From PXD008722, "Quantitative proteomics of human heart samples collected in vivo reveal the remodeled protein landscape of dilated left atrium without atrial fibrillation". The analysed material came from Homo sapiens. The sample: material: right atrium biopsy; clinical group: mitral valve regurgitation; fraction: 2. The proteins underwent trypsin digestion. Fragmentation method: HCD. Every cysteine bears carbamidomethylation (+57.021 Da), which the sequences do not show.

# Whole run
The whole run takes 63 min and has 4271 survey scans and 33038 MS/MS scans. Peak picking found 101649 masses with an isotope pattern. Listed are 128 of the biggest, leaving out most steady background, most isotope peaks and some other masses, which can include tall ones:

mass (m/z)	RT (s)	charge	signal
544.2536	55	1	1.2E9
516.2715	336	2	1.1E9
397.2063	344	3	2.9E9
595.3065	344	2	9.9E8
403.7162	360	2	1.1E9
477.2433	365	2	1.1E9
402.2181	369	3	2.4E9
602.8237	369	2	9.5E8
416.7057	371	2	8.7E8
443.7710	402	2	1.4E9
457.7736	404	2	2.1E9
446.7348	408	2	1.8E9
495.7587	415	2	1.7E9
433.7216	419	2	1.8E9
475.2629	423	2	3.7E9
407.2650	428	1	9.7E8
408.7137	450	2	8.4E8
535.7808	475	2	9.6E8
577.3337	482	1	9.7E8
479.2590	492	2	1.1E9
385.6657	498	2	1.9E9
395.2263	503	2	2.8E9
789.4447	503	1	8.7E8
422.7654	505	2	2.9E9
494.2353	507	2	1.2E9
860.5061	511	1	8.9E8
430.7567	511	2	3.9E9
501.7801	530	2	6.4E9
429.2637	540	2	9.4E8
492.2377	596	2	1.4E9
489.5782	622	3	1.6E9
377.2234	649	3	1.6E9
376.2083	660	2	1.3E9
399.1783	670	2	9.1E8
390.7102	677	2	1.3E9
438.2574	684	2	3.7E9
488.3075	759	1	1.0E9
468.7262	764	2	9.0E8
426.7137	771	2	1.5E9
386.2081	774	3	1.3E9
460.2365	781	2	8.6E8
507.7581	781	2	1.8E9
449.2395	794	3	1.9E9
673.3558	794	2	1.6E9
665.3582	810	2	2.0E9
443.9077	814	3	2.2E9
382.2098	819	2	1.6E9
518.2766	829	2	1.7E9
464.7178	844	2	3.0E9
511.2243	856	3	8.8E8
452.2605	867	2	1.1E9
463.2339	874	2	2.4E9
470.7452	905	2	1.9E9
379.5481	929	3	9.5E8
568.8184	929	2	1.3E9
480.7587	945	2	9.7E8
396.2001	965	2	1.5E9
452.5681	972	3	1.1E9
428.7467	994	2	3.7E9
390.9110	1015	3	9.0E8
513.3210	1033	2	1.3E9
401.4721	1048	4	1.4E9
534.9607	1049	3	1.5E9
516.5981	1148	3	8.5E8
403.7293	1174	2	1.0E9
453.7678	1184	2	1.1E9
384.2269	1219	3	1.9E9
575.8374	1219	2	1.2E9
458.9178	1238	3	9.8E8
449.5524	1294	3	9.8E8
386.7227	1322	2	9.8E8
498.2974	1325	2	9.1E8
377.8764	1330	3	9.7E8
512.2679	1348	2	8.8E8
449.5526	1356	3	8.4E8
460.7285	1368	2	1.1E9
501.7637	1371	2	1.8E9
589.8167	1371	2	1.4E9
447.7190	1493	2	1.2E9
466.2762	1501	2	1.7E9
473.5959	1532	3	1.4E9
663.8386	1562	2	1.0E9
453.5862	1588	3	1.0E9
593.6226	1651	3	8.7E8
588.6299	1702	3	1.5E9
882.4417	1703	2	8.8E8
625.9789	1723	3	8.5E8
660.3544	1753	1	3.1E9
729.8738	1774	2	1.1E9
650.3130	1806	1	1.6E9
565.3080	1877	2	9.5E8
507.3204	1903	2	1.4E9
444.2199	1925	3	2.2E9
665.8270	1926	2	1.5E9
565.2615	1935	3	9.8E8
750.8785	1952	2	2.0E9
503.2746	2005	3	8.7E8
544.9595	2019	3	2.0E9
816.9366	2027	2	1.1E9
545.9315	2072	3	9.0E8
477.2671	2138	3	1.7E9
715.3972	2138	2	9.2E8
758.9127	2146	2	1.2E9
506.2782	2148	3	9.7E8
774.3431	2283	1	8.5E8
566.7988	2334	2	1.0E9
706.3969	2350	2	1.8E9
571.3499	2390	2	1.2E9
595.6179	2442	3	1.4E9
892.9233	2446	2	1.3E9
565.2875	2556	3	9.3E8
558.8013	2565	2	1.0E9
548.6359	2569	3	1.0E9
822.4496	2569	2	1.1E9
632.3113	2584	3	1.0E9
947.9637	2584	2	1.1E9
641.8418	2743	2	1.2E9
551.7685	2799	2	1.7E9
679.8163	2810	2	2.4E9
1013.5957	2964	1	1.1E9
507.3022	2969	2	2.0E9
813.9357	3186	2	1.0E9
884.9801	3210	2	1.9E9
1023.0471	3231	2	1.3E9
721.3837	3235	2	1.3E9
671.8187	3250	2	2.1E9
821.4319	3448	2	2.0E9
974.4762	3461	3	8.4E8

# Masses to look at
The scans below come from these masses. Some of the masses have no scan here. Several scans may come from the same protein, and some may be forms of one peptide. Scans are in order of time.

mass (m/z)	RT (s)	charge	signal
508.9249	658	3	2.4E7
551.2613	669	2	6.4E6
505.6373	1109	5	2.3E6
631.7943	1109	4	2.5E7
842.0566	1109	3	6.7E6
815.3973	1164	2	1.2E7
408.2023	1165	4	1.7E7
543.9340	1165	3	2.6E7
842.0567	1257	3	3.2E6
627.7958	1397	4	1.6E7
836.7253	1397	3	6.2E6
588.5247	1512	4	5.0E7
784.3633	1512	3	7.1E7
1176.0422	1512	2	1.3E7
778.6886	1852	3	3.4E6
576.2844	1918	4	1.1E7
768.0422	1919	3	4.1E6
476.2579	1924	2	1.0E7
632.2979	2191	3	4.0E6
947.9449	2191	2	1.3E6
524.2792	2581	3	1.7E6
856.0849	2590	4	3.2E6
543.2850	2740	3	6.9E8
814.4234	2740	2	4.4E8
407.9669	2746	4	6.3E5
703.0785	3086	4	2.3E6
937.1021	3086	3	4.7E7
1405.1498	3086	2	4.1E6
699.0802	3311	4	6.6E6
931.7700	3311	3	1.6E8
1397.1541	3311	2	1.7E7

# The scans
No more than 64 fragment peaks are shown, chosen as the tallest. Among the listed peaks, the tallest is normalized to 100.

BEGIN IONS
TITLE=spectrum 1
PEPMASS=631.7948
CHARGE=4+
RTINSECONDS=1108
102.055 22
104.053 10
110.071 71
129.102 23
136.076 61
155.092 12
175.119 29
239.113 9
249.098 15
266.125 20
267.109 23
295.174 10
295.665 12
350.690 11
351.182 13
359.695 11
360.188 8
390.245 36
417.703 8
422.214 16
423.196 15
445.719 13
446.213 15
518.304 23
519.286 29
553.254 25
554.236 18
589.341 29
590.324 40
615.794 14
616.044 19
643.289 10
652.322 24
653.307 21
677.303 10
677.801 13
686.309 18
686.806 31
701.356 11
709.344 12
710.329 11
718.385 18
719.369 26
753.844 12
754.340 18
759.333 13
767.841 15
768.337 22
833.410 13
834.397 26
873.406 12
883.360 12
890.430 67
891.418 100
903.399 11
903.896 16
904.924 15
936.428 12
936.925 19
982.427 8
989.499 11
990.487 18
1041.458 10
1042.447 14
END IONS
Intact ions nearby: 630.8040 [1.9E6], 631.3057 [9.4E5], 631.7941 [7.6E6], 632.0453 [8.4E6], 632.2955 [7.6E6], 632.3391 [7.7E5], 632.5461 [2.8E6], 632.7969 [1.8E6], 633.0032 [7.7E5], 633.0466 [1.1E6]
Likeliest peptide: HQGVMVGM(ox)GQKDSYVGDEAQ(deam)SKR
Probability: 0.45
Alternative assignments: HQGVMVGM(ox)GQKDSYVGDEAQSKR with an M+1 precursor (prob. 0.25); HQGVMVGM(ox)GQ(deam)KDSYVGDEAQSKR (prob. 0.10); HQ(deam)GVMVGM(ox)GQKDSYVGDEAQSKR (prob. 0.10)
Protein: Actin, alpha cardiac muscle 1 (ACTC1, P68032) (or a close relative)
Peak annotations (first sequence):
102.055 → immonium E
104.053 → immonium M
110.071 → immonium H
136.076 → immonium Y
175.119 → y1
249.098 → b2-NH3
266.125 → b2
295.665 → y5^2
351.182 → y6-H2O^2
360.188 → y6^2
390.245 → y3
417.703 → y7^2
422.214 → b4
446.213 → y8^2
519.286 → y4
553.254 → b5
590.324 → y5
615.794 → p-CH4SO^4
616.044 → p-CH4SO^4 isotope
652.322 → b6
677.303 → b13-H2O^2
677.801 → b13-NH3^2
686.309 → b13^2
701.356 → y6-H2O
709.344 → b7
719.369 → y6
759.333 → b14-NH3^2
767.841 → b14^2
768.337 → b14^2 isotope
834.397 → y7
873.406 → y8-H2O
891.418 → y8
903.399 → b17^2
903.896 → b17^2 isotope
904.924 → y17-CH4SO^2
936.925 → y17^2
990.487 → y9
1041.458 → b10

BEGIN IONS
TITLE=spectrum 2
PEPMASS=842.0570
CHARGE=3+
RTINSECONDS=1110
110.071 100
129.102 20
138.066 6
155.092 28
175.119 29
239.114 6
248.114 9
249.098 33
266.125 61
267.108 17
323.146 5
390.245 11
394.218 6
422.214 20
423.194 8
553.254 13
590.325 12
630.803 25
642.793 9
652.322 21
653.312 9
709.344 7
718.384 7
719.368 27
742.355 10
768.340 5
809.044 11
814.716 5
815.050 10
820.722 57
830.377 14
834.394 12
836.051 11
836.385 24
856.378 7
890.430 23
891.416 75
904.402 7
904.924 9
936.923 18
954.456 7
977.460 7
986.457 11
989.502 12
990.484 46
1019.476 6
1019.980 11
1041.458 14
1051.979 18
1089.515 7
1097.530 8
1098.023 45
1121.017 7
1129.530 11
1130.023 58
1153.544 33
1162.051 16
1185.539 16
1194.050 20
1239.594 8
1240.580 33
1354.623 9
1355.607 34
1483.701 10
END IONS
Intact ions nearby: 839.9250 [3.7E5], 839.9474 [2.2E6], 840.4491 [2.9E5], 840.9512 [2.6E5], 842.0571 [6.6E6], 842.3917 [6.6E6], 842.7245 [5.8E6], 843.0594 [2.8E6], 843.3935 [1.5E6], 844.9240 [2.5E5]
Likeliest peptide: HQGVMVGM(ox)GQKDSYVGDEAQ(deam)SKR
Probability: 0.95
Alternative assignments: none
Protein: Actin, alpha cardiac muscle 1 (ACTC1, P68032) (or a close relative)
Peak annotations:
110.071 → immonium H
175.119 → y1
248.114 → b2-H2O
249.098 → b2-NH3
266.125 → b2
323.146 → b3
390.245 → y3
394.218 → a4
422.214 → b4
553.254 → b5
590.325 → y5
642.793 → b12^2
652.322 → b6
709.344 → b7
719.368 → y6
742.355 → y13^2
820.722 → p-CH4SO^3
834.394 → y7
836.051 → p-H2O^3
836.385 → p-NH3^3
856.378 → b8
891.416 → y8
904.924 → y17-CH4SO^2
936.923 → y17^2
954.456 → y18-CH4SO^2
977.460 → y18-H2O^2
986.457 → y18^2
990.484 → y9
1019.980 → y19-CH4SO^2
1041.458 → b10
1051.979 → y19^2
1098.023 → y21-CH4SO^2
1121.017 → y21-H2O^2
1130.023 → y21^2
1153.544 → y10
1162.051 → y22-CH4SO^2
1185.539 → y22-NH3^2
1194.050 → y22^2
1240.580 → y11
1355.607 → y12
1483.701 → y13

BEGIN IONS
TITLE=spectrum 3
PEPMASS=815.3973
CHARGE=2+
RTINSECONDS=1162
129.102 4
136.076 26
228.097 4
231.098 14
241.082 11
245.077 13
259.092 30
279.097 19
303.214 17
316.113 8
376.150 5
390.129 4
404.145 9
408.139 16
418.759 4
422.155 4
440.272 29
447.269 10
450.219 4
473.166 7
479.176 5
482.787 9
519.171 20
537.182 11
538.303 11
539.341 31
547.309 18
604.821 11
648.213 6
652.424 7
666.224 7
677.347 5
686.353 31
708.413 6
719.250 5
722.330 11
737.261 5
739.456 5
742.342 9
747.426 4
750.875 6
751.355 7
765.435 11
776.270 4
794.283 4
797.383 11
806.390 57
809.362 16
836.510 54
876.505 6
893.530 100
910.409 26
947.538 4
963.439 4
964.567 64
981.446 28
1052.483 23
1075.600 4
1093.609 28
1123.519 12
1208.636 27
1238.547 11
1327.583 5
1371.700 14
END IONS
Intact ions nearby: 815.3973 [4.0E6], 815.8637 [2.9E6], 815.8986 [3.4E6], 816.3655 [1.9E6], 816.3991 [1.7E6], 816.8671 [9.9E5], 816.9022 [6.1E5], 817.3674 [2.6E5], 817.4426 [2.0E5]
Likeliest peptide: Q(deam)EYDEAGPSIVHRK
Probability: 0.99
Alternative assignments: none
Protein: Actin, alpha cardiac muscle 1 (ACTC1, P68032) (or a close relative)
Peak annotations:
129.102 → y1-H2O
136.076 → immonium Y
231.098 → a2
241.082 → b2-H2O
245.077 → internal DE
259.092 → b2
279.097 → internal YD
303.214 → y2
316.113 → internal DEA
390.129 → internal EYD-H2O
404.145 → b3-H2O
408.139 → internal EYD
418.759 → y7^2
422.155 → b3
440.272 → y3
447.269 → y8^2
479.176 → internal YDEA
482.787 → y9^2
519.171 → b4-H2O
537.182 → b4
538.303 → y10-H2O^2
539.341 → y4
547.309 → y10^2
604.821 → y11^2
648.213 → b5-H2O
652.424 → y5
666.224 → b5
677.347 → y12-H2O^2
686.353 → y12^2
719.250 → b6-H2O
737.261 → b6
739.456 → y6
742.342 → b13^2
750.875 → y13^2
776.270 → b7-H2O
794.283 → b7
806.390 → p-H2O^2
836.510 → y7
876.505 → y8-NH3
893.530 → y8
947.538 → y9-NH3
964.567 → y9
1075.600 → y10-H2O
1093.609 → y10
1208.636 → y11
1327.583 → b12
1371.700 → y12

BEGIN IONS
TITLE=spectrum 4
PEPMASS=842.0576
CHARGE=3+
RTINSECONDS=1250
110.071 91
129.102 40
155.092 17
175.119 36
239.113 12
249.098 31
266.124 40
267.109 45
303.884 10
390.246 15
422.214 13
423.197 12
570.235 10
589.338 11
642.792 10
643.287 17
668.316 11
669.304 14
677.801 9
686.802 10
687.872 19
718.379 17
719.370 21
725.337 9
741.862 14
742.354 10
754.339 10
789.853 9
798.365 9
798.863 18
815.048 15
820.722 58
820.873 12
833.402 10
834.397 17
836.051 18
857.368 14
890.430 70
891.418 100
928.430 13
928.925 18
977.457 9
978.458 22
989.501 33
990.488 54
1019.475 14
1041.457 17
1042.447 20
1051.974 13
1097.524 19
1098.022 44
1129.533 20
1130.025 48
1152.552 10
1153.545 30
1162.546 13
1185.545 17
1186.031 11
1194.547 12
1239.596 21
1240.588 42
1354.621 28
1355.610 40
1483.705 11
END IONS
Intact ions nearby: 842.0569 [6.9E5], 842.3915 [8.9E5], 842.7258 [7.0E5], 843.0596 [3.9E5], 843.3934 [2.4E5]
Likeliest peptide: none found

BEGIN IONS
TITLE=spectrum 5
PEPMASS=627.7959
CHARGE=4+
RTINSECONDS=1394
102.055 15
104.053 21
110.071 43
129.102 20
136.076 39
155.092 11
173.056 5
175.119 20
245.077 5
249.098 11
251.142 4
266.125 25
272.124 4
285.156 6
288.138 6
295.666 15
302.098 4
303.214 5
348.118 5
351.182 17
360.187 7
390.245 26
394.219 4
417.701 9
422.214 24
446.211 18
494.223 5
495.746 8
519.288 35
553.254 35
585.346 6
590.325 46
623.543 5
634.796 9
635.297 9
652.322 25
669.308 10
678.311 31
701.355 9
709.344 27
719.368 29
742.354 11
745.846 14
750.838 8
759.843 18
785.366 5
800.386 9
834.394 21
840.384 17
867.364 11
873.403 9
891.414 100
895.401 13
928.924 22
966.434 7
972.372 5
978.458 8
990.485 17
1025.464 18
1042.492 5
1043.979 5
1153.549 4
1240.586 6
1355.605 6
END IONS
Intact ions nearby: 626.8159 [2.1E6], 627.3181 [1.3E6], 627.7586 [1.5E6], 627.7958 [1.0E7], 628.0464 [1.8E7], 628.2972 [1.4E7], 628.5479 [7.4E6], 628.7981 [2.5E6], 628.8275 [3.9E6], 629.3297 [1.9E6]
Compared with scan 2, the neutral mass is about 15.99 Da lighter. Recurring here: scan 2's y3, y5, y6, y7, y8, y9, y11 and y13^2. Moved by the same mass, divided by the ion's charge: that scan's b8 to 840.384, b10 to 1025.464, b12^2 to 634.796, y17^2 to 928.924, y18^2 to 978.458.
Likeliest peptide: HQGVMVGMGQKDSYVGDEAQ(deam)SKR
Probability: 0.99
Alternative assignments: none
Protein: Actin, alpha cardiac muscle 1 (ACTC1, P68032) (or a close relative)
Peak annotations:
102.055 → immonium E
104.053 → immonium M
110.071 → immonium H
136.076 → immonium Y
173.056 → internal GD
175.119 → y1
245.077 → internal DE
249.098 → b2-NH3
251.142 → y4-H2O^2
266.125 → b2
272.124 → internal VGD
285.156 → internal QGV
288.138 → internal GVM
295.666 → y5^2
302.098 → internal GDE
303.214 → y2
351.182 → y6-H2O^2
360.187 → y6^2
390.245 → y3
394.219 → a4
417.701 → y7^2
422.214 → b4
446.211 → y8^2
494.223 → internal KDSY
495.746 → y9^2
519.288 → y4
553.254 → b5
590.325 → y5
623.543 → p-NH3^4
634.796 → b12^2
635.297 → b6-NH3
652.322 → b6
669.308 → b13-H2O^2
678.311 → b13^2
701.355 → y6-H2O
709.344 → b7
719.368 → y6
742.354 → y13^2
750.838 → b14-H2O^2
759.843 → b14^2
834.394 → y7
840.384 → b8
873.403 → y8-H2O
891.414 → y8
895.401 → b17^2
928.924 → y17^2
978.458 → y18^2
990.485 → y9
1025.464 → b10
1043.979 → y19^2
1153.549 → b11
1240.586 → y11

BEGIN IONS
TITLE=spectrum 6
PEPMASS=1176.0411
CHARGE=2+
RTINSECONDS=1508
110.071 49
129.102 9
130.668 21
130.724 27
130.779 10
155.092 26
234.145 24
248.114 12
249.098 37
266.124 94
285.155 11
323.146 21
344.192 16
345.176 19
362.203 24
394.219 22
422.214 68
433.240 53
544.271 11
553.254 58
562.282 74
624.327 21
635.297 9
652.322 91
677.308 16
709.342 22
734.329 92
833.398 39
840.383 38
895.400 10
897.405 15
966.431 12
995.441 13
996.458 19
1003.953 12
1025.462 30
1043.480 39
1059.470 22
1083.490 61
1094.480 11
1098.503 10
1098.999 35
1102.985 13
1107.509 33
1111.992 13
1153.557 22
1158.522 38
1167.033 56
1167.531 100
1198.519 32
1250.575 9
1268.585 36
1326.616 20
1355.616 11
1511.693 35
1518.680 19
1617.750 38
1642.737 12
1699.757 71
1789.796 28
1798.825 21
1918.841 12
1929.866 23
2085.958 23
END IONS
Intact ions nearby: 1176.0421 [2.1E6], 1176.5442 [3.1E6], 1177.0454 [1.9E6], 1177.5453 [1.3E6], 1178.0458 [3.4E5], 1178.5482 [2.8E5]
Relative to scan 5, the neutral mass is about 157.09 Da lighter. The peaks in common include that scan's b4, b5, b6, b7, b8, b10, b11 and b17^2. Moved by the same mass: that scan's y4 to 362.203 (y3 here), y5 to 433.240 (y4 here), y6 to 562.282 (y5 here), y7 to 677.308 (y6 here), y8 to 734.329 (y7 here).
Likeliest peptide: HQGVMVGMGQKDSYVGDEAQSK
Probability: 0.99
Alternative assignments: none
Protein: Actin, alpha cardiac muscle 1 (ACTC1, P68032) (or a close relative)
Peak annotations:
110.071 → immonium H
129.102 → y1-H2O
234.145 → y2
248.114 → b2-H2O
249.098 → b2-NH3
266.124 → b2
285.155 → internal QGV
323.146 → b3
344.192 → y3-H2O
345.176 → y3-NH3
362.203 → y3
394.219 → a4
422.214 → b4
433.240 → y4
544.271 → y5-H2O
553.254 → b5
562.282 → y5
624.327 → a6
635.297 → b6-NH3
652.322 → b6
677.308 → y6
709.342 → b7
734.329 → y7
833.398 → y8
840.383 → b8
895.400 → b17^2
897.405 → b9
995.441 → b19^2
996.458 → y9
1025.462 → b10
1043.480 → y20^2
1059.470 → b20^2
1083.490 → y10
1094.480 → b21-NH3^2
1098.503 → y21-H2O^2
1098.999 → y21-NH3^2
1102.985 → b21^2
1107.509 → y21^2
1153.557 → b11
1167.033 → p-H2O^2
1167.531 → p-NH3^2
1198.519 → y11
1250.575 → b12-H2O
1268.585 → b12
1326.616 → y12
1355.616 → b13
1511.693 → y14
1518.680 → b14
1617.750 → b15
1642.737 → y15
1699.757 → y16
1789.796 → b17
1798.825 → y17
1918.841 → b18
1929.866 → y18
2085.958 → y20

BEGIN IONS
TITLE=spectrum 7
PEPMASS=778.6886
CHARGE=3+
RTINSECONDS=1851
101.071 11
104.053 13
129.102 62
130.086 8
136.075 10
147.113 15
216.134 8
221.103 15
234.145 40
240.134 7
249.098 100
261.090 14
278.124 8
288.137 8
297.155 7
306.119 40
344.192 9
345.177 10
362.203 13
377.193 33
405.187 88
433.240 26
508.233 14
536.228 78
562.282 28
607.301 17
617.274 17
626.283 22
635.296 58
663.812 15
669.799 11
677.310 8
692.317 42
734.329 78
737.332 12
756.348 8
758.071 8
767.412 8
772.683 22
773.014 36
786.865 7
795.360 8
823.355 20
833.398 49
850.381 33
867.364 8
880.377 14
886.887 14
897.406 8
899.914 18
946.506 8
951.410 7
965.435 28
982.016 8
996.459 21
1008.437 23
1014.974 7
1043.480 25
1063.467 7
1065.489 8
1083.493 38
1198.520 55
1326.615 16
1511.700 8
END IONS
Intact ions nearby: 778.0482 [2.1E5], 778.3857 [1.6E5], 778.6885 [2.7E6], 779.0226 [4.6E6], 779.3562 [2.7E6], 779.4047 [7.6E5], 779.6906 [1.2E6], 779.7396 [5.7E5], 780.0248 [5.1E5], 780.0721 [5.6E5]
Relative to scan 6, this peptide measures about 17.02 Da lighter. The peaks in common include scan 6's y7, y8, y9, y10, y11, y12, y14 and y20^2. Shifted by that mass: scan 6's b2 to 249.098, b3 to 306.119, b4 to 405.187, b5 to 536.228, b6 to 635.296.
Likeliest peptide: HQ(-nh3)GVMVGMGQKDSYVGDEAQSK
Probability: 0.75
Alternative assignments: none
Protein: Actin, alpha cardiac muscle 1 (ACTC1, P68032) (or a close relative), if the peptide is right
Peak annotations:
101.071 → immonium Q
104.053 → immonium M
129.102 → y1-H2O
130.086 → y1-NH3
136.075 → immonium Y
147.113 → y1
216.134 → y2-H2O
221.103 → a2
234.145 → y2
249.098 → b2
278.124 → a3
288.137 → internal GVM
306.119 → b3
344.192 → y3-H2O
345.177 → y3-NH3
362.203 → y3
377.193 → a4
405.187 → b4
433.240 → y4
508.233 → a5
536.228 → b5
562.282 → y5
607.301 → a6
626.283 → b12^2
635.296 → b6
663.812 → y12^2
669.799 → b13^2
677.310 → y6
692.317 → b7
734.329 → y7
756.348 → y14^2
772.683 → p-H2O^3
773.014 → p-NH3^3
795.360 → a8
823.355 → b8
833.398 → y8
850.381 → y16^2
880.377 → b9
886.887 → b17^2
899.914 → y17^2
951.410 → b18^2
965.435 → y18^2
996.459 → y9
1008.437 → b10
1014.974 → y19^2
1043.480 → y20^2
1065.489 → y10-H2O
1083.493 → y10
1198.520 → y11
1326.615 → y12
1511.700 → y14

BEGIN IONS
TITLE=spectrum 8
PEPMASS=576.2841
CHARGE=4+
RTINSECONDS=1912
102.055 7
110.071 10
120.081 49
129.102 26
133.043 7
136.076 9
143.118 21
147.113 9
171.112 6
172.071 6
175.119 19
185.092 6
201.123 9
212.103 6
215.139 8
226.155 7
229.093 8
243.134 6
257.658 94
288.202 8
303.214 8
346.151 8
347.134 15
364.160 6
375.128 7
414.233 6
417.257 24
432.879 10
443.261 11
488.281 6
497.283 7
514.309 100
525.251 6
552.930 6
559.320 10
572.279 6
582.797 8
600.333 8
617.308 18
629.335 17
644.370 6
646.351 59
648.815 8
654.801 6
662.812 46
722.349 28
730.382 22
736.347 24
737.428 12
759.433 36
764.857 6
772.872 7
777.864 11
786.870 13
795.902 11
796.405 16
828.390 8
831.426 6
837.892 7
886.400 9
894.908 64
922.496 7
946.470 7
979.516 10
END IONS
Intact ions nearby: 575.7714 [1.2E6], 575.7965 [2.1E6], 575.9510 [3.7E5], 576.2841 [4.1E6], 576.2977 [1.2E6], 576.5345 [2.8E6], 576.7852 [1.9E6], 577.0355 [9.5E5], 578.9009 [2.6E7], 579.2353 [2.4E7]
Likeliest peptide: NPDRELRPWCFTTDPNKR
Probability: 0.99
Alternative assignments: none
Protein: Plasminogen (PLG, P00747)
Peak annotations:
102.055 → immonium E
120.081 → immonium F
133.043 → immonium C(cam)
175.119 → y1
212.103 → b2
215.139 → internal EL-CO
243.134 → internal EL
257.658 → y4^2
303.214 → y2
417.257 → y3
497.283 → y4-NH3
514.309 → y4
582.797 → b9^2
629.335 → y5
662.812 → b10^2
730.382 → y6
736.347 → b11^2
777.864 → b12-H2O^2
786.870 → b12^2
828.390 → b13-H2O^2
831.426 → y7
886.400 → b14-NH3^2
894.908 → b14^2

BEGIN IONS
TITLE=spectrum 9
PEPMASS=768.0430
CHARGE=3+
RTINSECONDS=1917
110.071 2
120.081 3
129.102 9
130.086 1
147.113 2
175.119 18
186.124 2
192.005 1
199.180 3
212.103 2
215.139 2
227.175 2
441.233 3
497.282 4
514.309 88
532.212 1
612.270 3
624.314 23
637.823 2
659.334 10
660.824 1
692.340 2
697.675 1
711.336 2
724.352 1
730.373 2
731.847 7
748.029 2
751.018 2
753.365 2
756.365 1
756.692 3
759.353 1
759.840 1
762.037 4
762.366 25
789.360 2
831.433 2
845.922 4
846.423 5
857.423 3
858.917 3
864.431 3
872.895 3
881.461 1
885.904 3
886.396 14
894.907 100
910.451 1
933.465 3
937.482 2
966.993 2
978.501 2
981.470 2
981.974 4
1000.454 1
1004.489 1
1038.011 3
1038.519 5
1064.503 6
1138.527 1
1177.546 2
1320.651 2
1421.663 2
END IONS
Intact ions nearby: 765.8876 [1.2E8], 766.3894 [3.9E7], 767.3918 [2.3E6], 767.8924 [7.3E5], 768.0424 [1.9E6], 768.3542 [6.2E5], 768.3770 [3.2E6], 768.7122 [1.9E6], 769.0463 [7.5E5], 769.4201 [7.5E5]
Same neutral mass as scan 8, in a different charge state and at about the same time. The peaks in common include that scan's b2, b14^2, y1, y4, y6 and y7.
Likeliest peptide: NPDRELRPWCFTTDPNKR
Probability: 0.99
Alternative assignments: none
Protein: Plasminogen (PLG, P00747)
Peak annotations:
120.081 → immonium F
175.119 → y1
212.103 → b2
441.233 → b7^2
497.282 → y4-NH3
514.309 → y4
612.270 → b5
659.334 → y15^3
697.675 → y16^3
711.336 → y11^2
730.373 → y6
762.037 → p-H2O^3
762.366 → p-NH3^3
831.433 → y7
845.922 → y13^2
846.423 → y13^2 isotope
864.431 → b7-NH3
881.461 → b7
885.904 → b14-H2O^2
886.396 → b14-NH3^2
894.907 → b14^2
910.451 → y14^2
978.501 → b8
1000.454 → b16^2
1064.503 → b17^2
1138.527 → y9
1421.663 → y11

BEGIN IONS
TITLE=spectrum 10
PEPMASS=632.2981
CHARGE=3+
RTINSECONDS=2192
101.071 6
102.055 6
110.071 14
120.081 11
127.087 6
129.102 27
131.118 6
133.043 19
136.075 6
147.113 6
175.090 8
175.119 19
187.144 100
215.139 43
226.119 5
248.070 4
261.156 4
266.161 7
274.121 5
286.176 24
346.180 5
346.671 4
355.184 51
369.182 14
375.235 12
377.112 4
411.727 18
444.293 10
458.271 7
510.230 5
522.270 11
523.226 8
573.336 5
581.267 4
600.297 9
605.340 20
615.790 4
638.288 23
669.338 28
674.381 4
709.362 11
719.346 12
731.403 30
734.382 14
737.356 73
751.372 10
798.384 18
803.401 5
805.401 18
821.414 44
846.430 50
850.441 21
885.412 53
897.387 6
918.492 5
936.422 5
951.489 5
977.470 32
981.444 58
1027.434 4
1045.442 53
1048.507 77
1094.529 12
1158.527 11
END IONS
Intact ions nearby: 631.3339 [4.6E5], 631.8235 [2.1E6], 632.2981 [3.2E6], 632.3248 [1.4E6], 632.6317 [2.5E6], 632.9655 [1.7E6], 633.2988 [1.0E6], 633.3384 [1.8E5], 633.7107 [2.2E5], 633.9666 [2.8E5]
Likeliest peptide: HKEDAGVICSEFM(ox)SLR
Probability: 0.99
Alternative assignments: none
Protein: Scavenger receptor cysteine-rich type 1 protein M130 (CD163, Q86VB7)
Peak annotations:
102.055 → immonium E
110.071 → immonium H
120.081 → immonium F
133.043 → immonium C(cam)
175.119 → y1
266.161 → b2
369.182 → b7^2
375.235 → y3
377.112 → internal CSE
458.271 → y4-CH4SO
510.230 → b4
522.270 → y4
523.226 → y8^2
581.267 → b5
605.340 → y5-CH4SO
638.288 → b6
669.338 → y5
709.362 → a7
719.346 → b7-H2O
734.382 → y6-CH4SO
737.356 → b7
798.384 → y6
821.414 → y7-CH4SO
850.441 → b8
885.412 → y7
981.444 → y8-CH4SO
1027.434 → y8-H2O
1045.442 → y8
1094.529 → y9-CH4SO
1158.527 → y9

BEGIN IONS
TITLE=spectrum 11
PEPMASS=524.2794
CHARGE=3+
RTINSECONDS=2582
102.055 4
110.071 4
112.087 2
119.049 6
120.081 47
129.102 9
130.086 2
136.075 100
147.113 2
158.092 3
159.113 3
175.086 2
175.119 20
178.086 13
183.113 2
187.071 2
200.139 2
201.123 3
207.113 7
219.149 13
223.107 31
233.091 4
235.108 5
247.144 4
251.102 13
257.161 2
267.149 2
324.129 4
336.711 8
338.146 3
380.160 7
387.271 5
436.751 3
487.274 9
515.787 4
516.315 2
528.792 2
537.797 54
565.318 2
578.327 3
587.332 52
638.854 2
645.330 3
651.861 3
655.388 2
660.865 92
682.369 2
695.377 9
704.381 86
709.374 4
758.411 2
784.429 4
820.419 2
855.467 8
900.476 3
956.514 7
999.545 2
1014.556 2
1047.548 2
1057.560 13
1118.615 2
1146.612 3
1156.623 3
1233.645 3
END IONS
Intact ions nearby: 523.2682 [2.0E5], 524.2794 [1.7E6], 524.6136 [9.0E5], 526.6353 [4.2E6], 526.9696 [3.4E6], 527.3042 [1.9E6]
Likeliest peptide: YSFVTTAEREIVR
Probability: 0.99
Alternative assignments: none
Protein: Actin, alpha cardiac muscle 1 (ACTC1, P68032) (or a close relative)
Peak annotations:
102.055 → immonium E
112.087 → immonium R-NH3
120.081 → immonium F
136.075 → immonium Y
158.092 → y1-NH3
175.119 → y1
183.113 → internal VT-H2O
201.123 → internal VT
207.113 → internal SF-CO
219.149 → internal FV-CO
223.107 → a2
233.091 → b2-H2O
235.108 → internal SF
247.144 → internal FV
251.102 → b2
257.161 → y2-NH3
336.711 → y5^2
380.160 → b3-H2O
387.271 → y3
436.751 → y7^2
487.274 → y8^2
516.315 → y4
528.792 → y9-H2O^2
537.797 → y9^2
578.327 → y10-H2O^2
587.332 → y10^2
651.861 → y11-H2O^2
655.388 → y5-NH3
660.865 → y11^2
695.377 → y12-H2O^2
704.381 → y12^2
784.429 → y6-NH3
855.467 → y7-NH3
956.514 → y8-NH3
1057.560 → y9-NH3
1156.623 → y10-NH3

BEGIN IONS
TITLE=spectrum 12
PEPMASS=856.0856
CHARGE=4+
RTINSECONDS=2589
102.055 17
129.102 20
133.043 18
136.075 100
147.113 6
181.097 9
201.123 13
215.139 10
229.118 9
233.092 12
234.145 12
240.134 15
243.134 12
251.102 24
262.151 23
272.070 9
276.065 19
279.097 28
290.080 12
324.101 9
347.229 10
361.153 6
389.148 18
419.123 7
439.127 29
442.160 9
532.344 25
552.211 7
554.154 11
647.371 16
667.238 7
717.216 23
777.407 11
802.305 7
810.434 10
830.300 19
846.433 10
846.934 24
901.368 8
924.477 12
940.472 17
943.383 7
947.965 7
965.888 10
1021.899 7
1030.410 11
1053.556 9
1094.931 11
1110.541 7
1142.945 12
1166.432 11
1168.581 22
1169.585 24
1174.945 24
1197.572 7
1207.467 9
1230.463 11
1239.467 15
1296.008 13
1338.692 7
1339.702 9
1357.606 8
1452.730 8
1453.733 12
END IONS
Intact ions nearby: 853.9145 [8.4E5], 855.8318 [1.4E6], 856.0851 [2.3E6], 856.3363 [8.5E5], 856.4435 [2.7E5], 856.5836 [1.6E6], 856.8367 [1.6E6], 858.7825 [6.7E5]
Likeliest peptide: YDYCDILECEEECM(ox)HCSGENYDGKISK with an M+1 precursor
Probability: 0.98
Alternative assignments: none
Protein: Plasminogen (PLG, P00747)
Peak annotations:
102.055 → immonium E
129.102 → y1-H2O
133.043 → immonium C(cam)
136.075 → immonium Y
147.113 → y1
201.123 → internal IS
215.139 → internal LE-CO
229.118 → internal DI
234.145 → y2
243.134 → internal LE
251.102 → a2
272.070 → internal EC-H2O
276.065 → internal CD
279.097 → b2
290.080 → internal EC
324.101 → internal YC
347.229 → y3
389.148 → internal CDI
419.123 → internal ECE
439.127 → internal DYC
442.160 → b3
532.344 → y5
552.211 → internal YCDI
554.154 → internal DYCD
647.371 → y6
717.216 → b5
802.305 → a6
810.434 → y7
830.300 → b6
901.368 → y15^2
924.477 → y8
943.383 → b7
965.888 → y16^2
1021.899 → y17-NH3^2
1030.410 → y17^2
1094.931 → y18^2
1110.541 → y10
1142.945 → y19-CH4SO^2
1166.432 → y19-NH3^2
1174.945 → y19^2
1197.572 → y11
1207.467 → y20-CH4SO^2
1230.463 → y20-H2O^2
1239.467 → y20^2
1296.008 → y21^2
1357.606 → y12

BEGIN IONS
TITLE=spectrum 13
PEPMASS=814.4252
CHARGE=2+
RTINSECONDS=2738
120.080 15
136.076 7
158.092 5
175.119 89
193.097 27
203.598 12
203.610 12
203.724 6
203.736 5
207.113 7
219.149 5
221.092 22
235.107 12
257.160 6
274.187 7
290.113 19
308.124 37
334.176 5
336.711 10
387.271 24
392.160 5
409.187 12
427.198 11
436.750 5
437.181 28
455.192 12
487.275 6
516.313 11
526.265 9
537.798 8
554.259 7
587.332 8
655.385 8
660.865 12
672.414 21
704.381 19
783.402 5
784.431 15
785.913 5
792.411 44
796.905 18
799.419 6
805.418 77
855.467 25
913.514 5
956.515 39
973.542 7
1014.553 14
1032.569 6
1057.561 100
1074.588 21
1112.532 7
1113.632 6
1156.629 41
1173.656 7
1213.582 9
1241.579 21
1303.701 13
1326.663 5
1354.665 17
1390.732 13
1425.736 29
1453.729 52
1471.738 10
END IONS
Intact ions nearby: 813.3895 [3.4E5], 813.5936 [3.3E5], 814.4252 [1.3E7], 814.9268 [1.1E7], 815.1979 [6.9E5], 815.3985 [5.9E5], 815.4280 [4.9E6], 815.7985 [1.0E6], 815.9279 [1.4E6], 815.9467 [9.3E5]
Relative to scan 11, this peptide measures about 57.02 Da heavier. Recurring here: scan 11's y3, y4, y7^2, y8^2, y9^2, y10^2, y11^2 and y12^2. Moved by the same mass: scan 11's b2 to 308.124 (b3 here).
Likeliest peptide: GYSFVTTAEREIVR
Probability: 0.99
Alternative assignments: none
Protein: Actin, alpha cardiac muscle 1 (ACTC1, P68032) (or a close relative)
Peak annotations:
120.080 → immonium F
136.076 → immonium Y
158.092 → y1-NH3
175.119 → y1
193.097 → a2
207.113 → internal SF-CO
221.092 → b2
235.107 → internal SF
257.160 → y2-NH3
274.187 → y2
290.113 → b3-H2O
308.124 → b3
334.176 → internal SFV
387.271 → y3
427.198 → a4
436.750 → y7^2
437.181 → b4-H2O
455.192 → b4
487.275 → y8^2
516.313 → y4
526.265 → a5
537.798 → y9^2
554.259 → b5
587.332 → y10^2
655.385 → y5-NH3
660.865 → y11^2
672.414 → y5
704.381 → y12^2
784.431 → y6-NH3
785.913 → y13^2
805.418 → p-H2O^2
855.467 → y7-NH3
956.515 → y8-NH3
973.542 → y8
1057.561 → y9-NH3
1074.588 → y9
1112.532 → b10
1156.629 → y10-NH3
1173.656 → y10
1213.582 → a11
1241.579 → b11
1303.701 → y11-NH3
1326.663 → a12
1354.665 → b12
1390.732 → y12-NH3
1425.736 → a13
1453.729 → b13

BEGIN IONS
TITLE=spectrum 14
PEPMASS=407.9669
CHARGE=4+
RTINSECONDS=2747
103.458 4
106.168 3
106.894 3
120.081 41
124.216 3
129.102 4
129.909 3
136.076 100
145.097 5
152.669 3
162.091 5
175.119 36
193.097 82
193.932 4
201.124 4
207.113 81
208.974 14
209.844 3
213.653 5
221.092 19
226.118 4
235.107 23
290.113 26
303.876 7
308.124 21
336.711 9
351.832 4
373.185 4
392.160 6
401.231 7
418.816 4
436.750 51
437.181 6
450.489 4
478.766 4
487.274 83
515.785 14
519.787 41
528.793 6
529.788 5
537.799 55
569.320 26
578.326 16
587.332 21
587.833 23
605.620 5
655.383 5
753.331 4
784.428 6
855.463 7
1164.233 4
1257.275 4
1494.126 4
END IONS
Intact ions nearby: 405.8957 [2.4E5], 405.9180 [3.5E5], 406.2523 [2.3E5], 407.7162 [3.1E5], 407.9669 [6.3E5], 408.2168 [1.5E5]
Likeliest peptide: GYSFVTTAEREIVR with an M+1 precursor
Probability: 0.99
Alternative assignments: none
Protein: Actin, alpha cardiac muscle 1 (ACTC1, P68032) (or a close relative)
Peak annotations:
120.081 → immonium F
136.076 → immonium Y
175.119 → y1
193.097 → a2
201.124 → internal VT
207.113 → internal SF-CO
221.092 → b2
235.107 → internal SF
290.113 → b3-H2O
308.124 → b3
336.711 → y5^2
401.231 → y6^2
436.750 → y7^2
437.181 → b4-H2O
487.274 → y8^2
528.793 → y9-H2O^2
537.799 → y9^2
578.326 → y10-H2O^2
587.332 → y10^2
587.833 → y10^2 isotope
655.383 → y5-NH3
784.428 → y6-NH3
855.463 → y7-NH3

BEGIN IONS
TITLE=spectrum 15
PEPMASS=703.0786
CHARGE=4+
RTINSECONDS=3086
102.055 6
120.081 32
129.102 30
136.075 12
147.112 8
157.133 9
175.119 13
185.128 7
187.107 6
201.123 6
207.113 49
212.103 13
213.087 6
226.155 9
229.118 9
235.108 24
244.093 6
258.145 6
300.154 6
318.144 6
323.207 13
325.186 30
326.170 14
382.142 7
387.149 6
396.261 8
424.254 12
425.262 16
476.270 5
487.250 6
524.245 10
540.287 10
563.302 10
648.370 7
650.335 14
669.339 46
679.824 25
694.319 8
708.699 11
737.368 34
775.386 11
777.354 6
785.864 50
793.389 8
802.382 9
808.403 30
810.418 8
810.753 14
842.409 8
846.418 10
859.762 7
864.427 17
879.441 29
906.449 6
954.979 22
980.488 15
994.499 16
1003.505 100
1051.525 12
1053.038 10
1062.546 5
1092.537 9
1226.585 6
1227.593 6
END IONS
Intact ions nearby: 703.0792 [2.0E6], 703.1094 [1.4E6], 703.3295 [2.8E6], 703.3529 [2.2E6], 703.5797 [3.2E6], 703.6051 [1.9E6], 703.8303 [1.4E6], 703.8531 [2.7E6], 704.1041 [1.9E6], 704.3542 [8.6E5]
Likeliest peptide: EKLCYVALDFENEM(ox)ATAASSSSLEK
Probability: 0.99
Alternative assignments: none
Protein: Actin, alpha cardiac muscle 1 (ACTC1, P68032) (or a close relative)
Peak annotations:
102.055 → a1
120.081 → immonium F
129.102 → y1-H2O
136.075 → immonium Y
147.112 → y1
258.145 → b2
300.154 → internal ALD
476.270 → y4
563.302 → y5
650.335 → y6
694.319 → b5
737.368 → y7
775.386 → b6-H2O
793.389 → b6
808.403 → y8
846.418 → b7-H2O
864.427 → b7
879.441 → y9
980.488 → y10
1051.525 → y11
1092.537 → b9
Likely co-fragmented peptide: SFM(ox)PNLVPPKIPDGERVDFDDIHR/4 at m/z 703.35, with y1 175.119, b2 235.108, b3 382.142, y3 425.262, y4 540.287, y6 802.382

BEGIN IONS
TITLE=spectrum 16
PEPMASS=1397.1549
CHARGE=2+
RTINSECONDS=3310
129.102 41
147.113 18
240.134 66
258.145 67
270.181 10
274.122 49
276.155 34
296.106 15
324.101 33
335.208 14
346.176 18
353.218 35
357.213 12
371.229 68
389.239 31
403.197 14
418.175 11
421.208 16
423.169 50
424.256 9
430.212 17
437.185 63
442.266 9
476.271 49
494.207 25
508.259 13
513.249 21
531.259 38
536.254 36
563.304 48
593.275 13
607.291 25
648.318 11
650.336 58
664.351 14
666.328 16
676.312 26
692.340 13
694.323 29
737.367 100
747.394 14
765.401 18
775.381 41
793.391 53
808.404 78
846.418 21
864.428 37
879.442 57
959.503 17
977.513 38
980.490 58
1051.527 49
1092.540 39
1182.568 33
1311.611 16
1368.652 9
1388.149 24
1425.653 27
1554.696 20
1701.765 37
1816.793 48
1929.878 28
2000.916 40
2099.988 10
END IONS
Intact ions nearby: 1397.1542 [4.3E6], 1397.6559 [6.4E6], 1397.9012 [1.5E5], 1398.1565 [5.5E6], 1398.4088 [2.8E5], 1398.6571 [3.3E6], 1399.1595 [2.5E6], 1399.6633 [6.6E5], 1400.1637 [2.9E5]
Relative to scan 15, this peptide measures about 15.99 Da lighter. Recurring here: that scan's y4, y5, y6, y7, y8, y9, y10 and y11.
Likeliest peptide: EKLCYVALDFENEMATAASSSSLEK
Probability: 0.99
Alternative assignments: none
Protein: Actin, alpha cardiac muscle 1 (ACTC1, P68032) (or a close relative)
Peak annotations:
129.102 → y1-H2O
147.113 → y1
240.134 → b2-H2O
258.145 → b2
274.122 → internal LC
276.155 → y2
296.106 → internal CY-CO
324.101 → internal CY
353.218 → b3-H2O
371.229 → b3
389.239 → y3
423.169 → internal CYV
437.185 → internal LCY
476.271 → y4
494.207 → internal CYVA
513.249 → b4-H2O
531.259 → b4
536.254 → internal LCYV
563.304 → y5
650.336 → y6
666.328 → a5
676.312 → b5-H2O
694.323 → b5
737.367 → y7
765.401 → a6
775.381 → b6-H2O
793.391 → b6
808.404 → y8
846.418 → b7-H2O
864.428 → b7
879.442 → y9
959.503 → b8-H2O
977.513 → b8
980.490 → y10
1051.527 → y11
1092.540 → b9
1182.568 → y12
1311.611 → y13
1368.652 → b11
1388.149 → p-H2O^2
1425.653 → y14
1554.696 → y15
1701.765 → y16
1816.793 → y17
1929.878 → y18
2000.916 → y19
2099.988 → y20

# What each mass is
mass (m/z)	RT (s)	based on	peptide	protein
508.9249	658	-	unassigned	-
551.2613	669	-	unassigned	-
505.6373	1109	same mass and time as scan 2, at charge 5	HQGVMVGM(ox)GQKDSYVGDEAQ(deam)SKR	ACTC1 (or a close relative)
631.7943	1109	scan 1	HQGVMVGM(ox)GQKDSYVGDEAQ(deam)SKR (modification uncertain)	ACTC1 (or a close relative)
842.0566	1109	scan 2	HQGVMVGM(ox)GQKDSYVGDEAQ(deam)SKR	ACTC1 (or a close relative)
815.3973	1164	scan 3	Q(deam)EYDEAGPSIVHRK	ACTC1 (or a close relative)
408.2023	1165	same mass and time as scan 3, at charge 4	Q(deam)EYDEAGPSIVHRK	ACTC1 (or a close relative)
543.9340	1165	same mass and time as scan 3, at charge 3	Q(deam)EYDEAGPSIVHRK	ACTC1 (or a close relative)
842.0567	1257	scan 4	unassigned	-
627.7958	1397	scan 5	HQGVMVGMGQKDSYVGDEAQ(deam)SKR	ACTC1 (or a close relative)
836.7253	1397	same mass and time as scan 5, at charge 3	HQGVMVGMGQKDSYVGDEAQ(deam)SKR	ACTC1 (or a close relative)
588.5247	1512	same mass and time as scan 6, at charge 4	HQGVMVGMGQKDSYVGDEAQSK	ACTC1 (or a close relative)
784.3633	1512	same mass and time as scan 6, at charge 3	HQGVMVGMGQKDSYVGDEAQSK	ACTC1 (or a close relative)
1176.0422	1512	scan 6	HQGVMVGMGQKDSYVGDEAQSK	ACTC1 (or a close relative)
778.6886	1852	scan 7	HQ(-nh3)GVMVGMGQKDSYVGDEAQSK (uncertain)	ACTC1 (or a close relative), if the peptide is right
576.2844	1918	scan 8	NPDRELRPWCFTTDPNKR	PLG
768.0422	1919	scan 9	NPDRELRPWCFTTDPNKR	PLG
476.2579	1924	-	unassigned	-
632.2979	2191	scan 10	HKEDAGVICSEFM(ox)SLR	CD163
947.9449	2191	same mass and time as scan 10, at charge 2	HKEDAGVICSEFM(ox)SLR	CD163
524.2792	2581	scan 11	YSFVTTAEREIVR	ACTC1 (or a close relative)
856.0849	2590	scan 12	YDYCDILECEEECM(ox)HCSGENYDGKISK with an M+1 precursor	PLG
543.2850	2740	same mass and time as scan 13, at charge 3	GYSFVTTAEREIVR	ACTC1 (or a close relative)
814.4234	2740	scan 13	GYSFVTTAEREIVR	ACTC1 (or a close relative)
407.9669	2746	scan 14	GYSFVTTAEREIVR with an M+1 precursor	ACTC1 (or a close relative)
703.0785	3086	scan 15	EKLCYVALDFENEM(ox)ATAASSSSLEK	ACTC1 (or a close relative)
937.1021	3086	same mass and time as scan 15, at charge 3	EKLCYVALDFENEM(ox)ATAASSSSLEK	ACTC1 (or a close relative)
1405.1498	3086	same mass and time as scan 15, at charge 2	EKLCYVALDFENEM(ox)ATAASSSSLEK	ACTC1 (or a close relative)
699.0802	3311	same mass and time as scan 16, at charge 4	EKLCYVALDFENEMATAASSSSLEK	ACTC1 (or a close relative)
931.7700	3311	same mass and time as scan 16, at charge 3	EKLCYVALDFENEMATAASSSSLEK	ACTC1 (or a close relative)
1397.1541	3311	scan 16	EKLCYVALDFENEMATAASSSSLEK	ACTC1 (or a close relative)

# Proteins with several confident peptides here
- Scans 1, 2, 3, 5, 6, 11, 13, 14, 15 and 16: 6 peptides of Actin, alpha cardiac muscle 1 (ACTC1, P68032). These scans cover residues 42-64, 199-212, 216-240 and 362-375 of its 377 residues. Each could also come from a close relative. Scan 7 may belong here too.
- Scans 8, 9 and 12: 2 peptides of Plasminogen (PLG, P00747). These scans cover residues 173-199 and 236-253 of its 810 residues.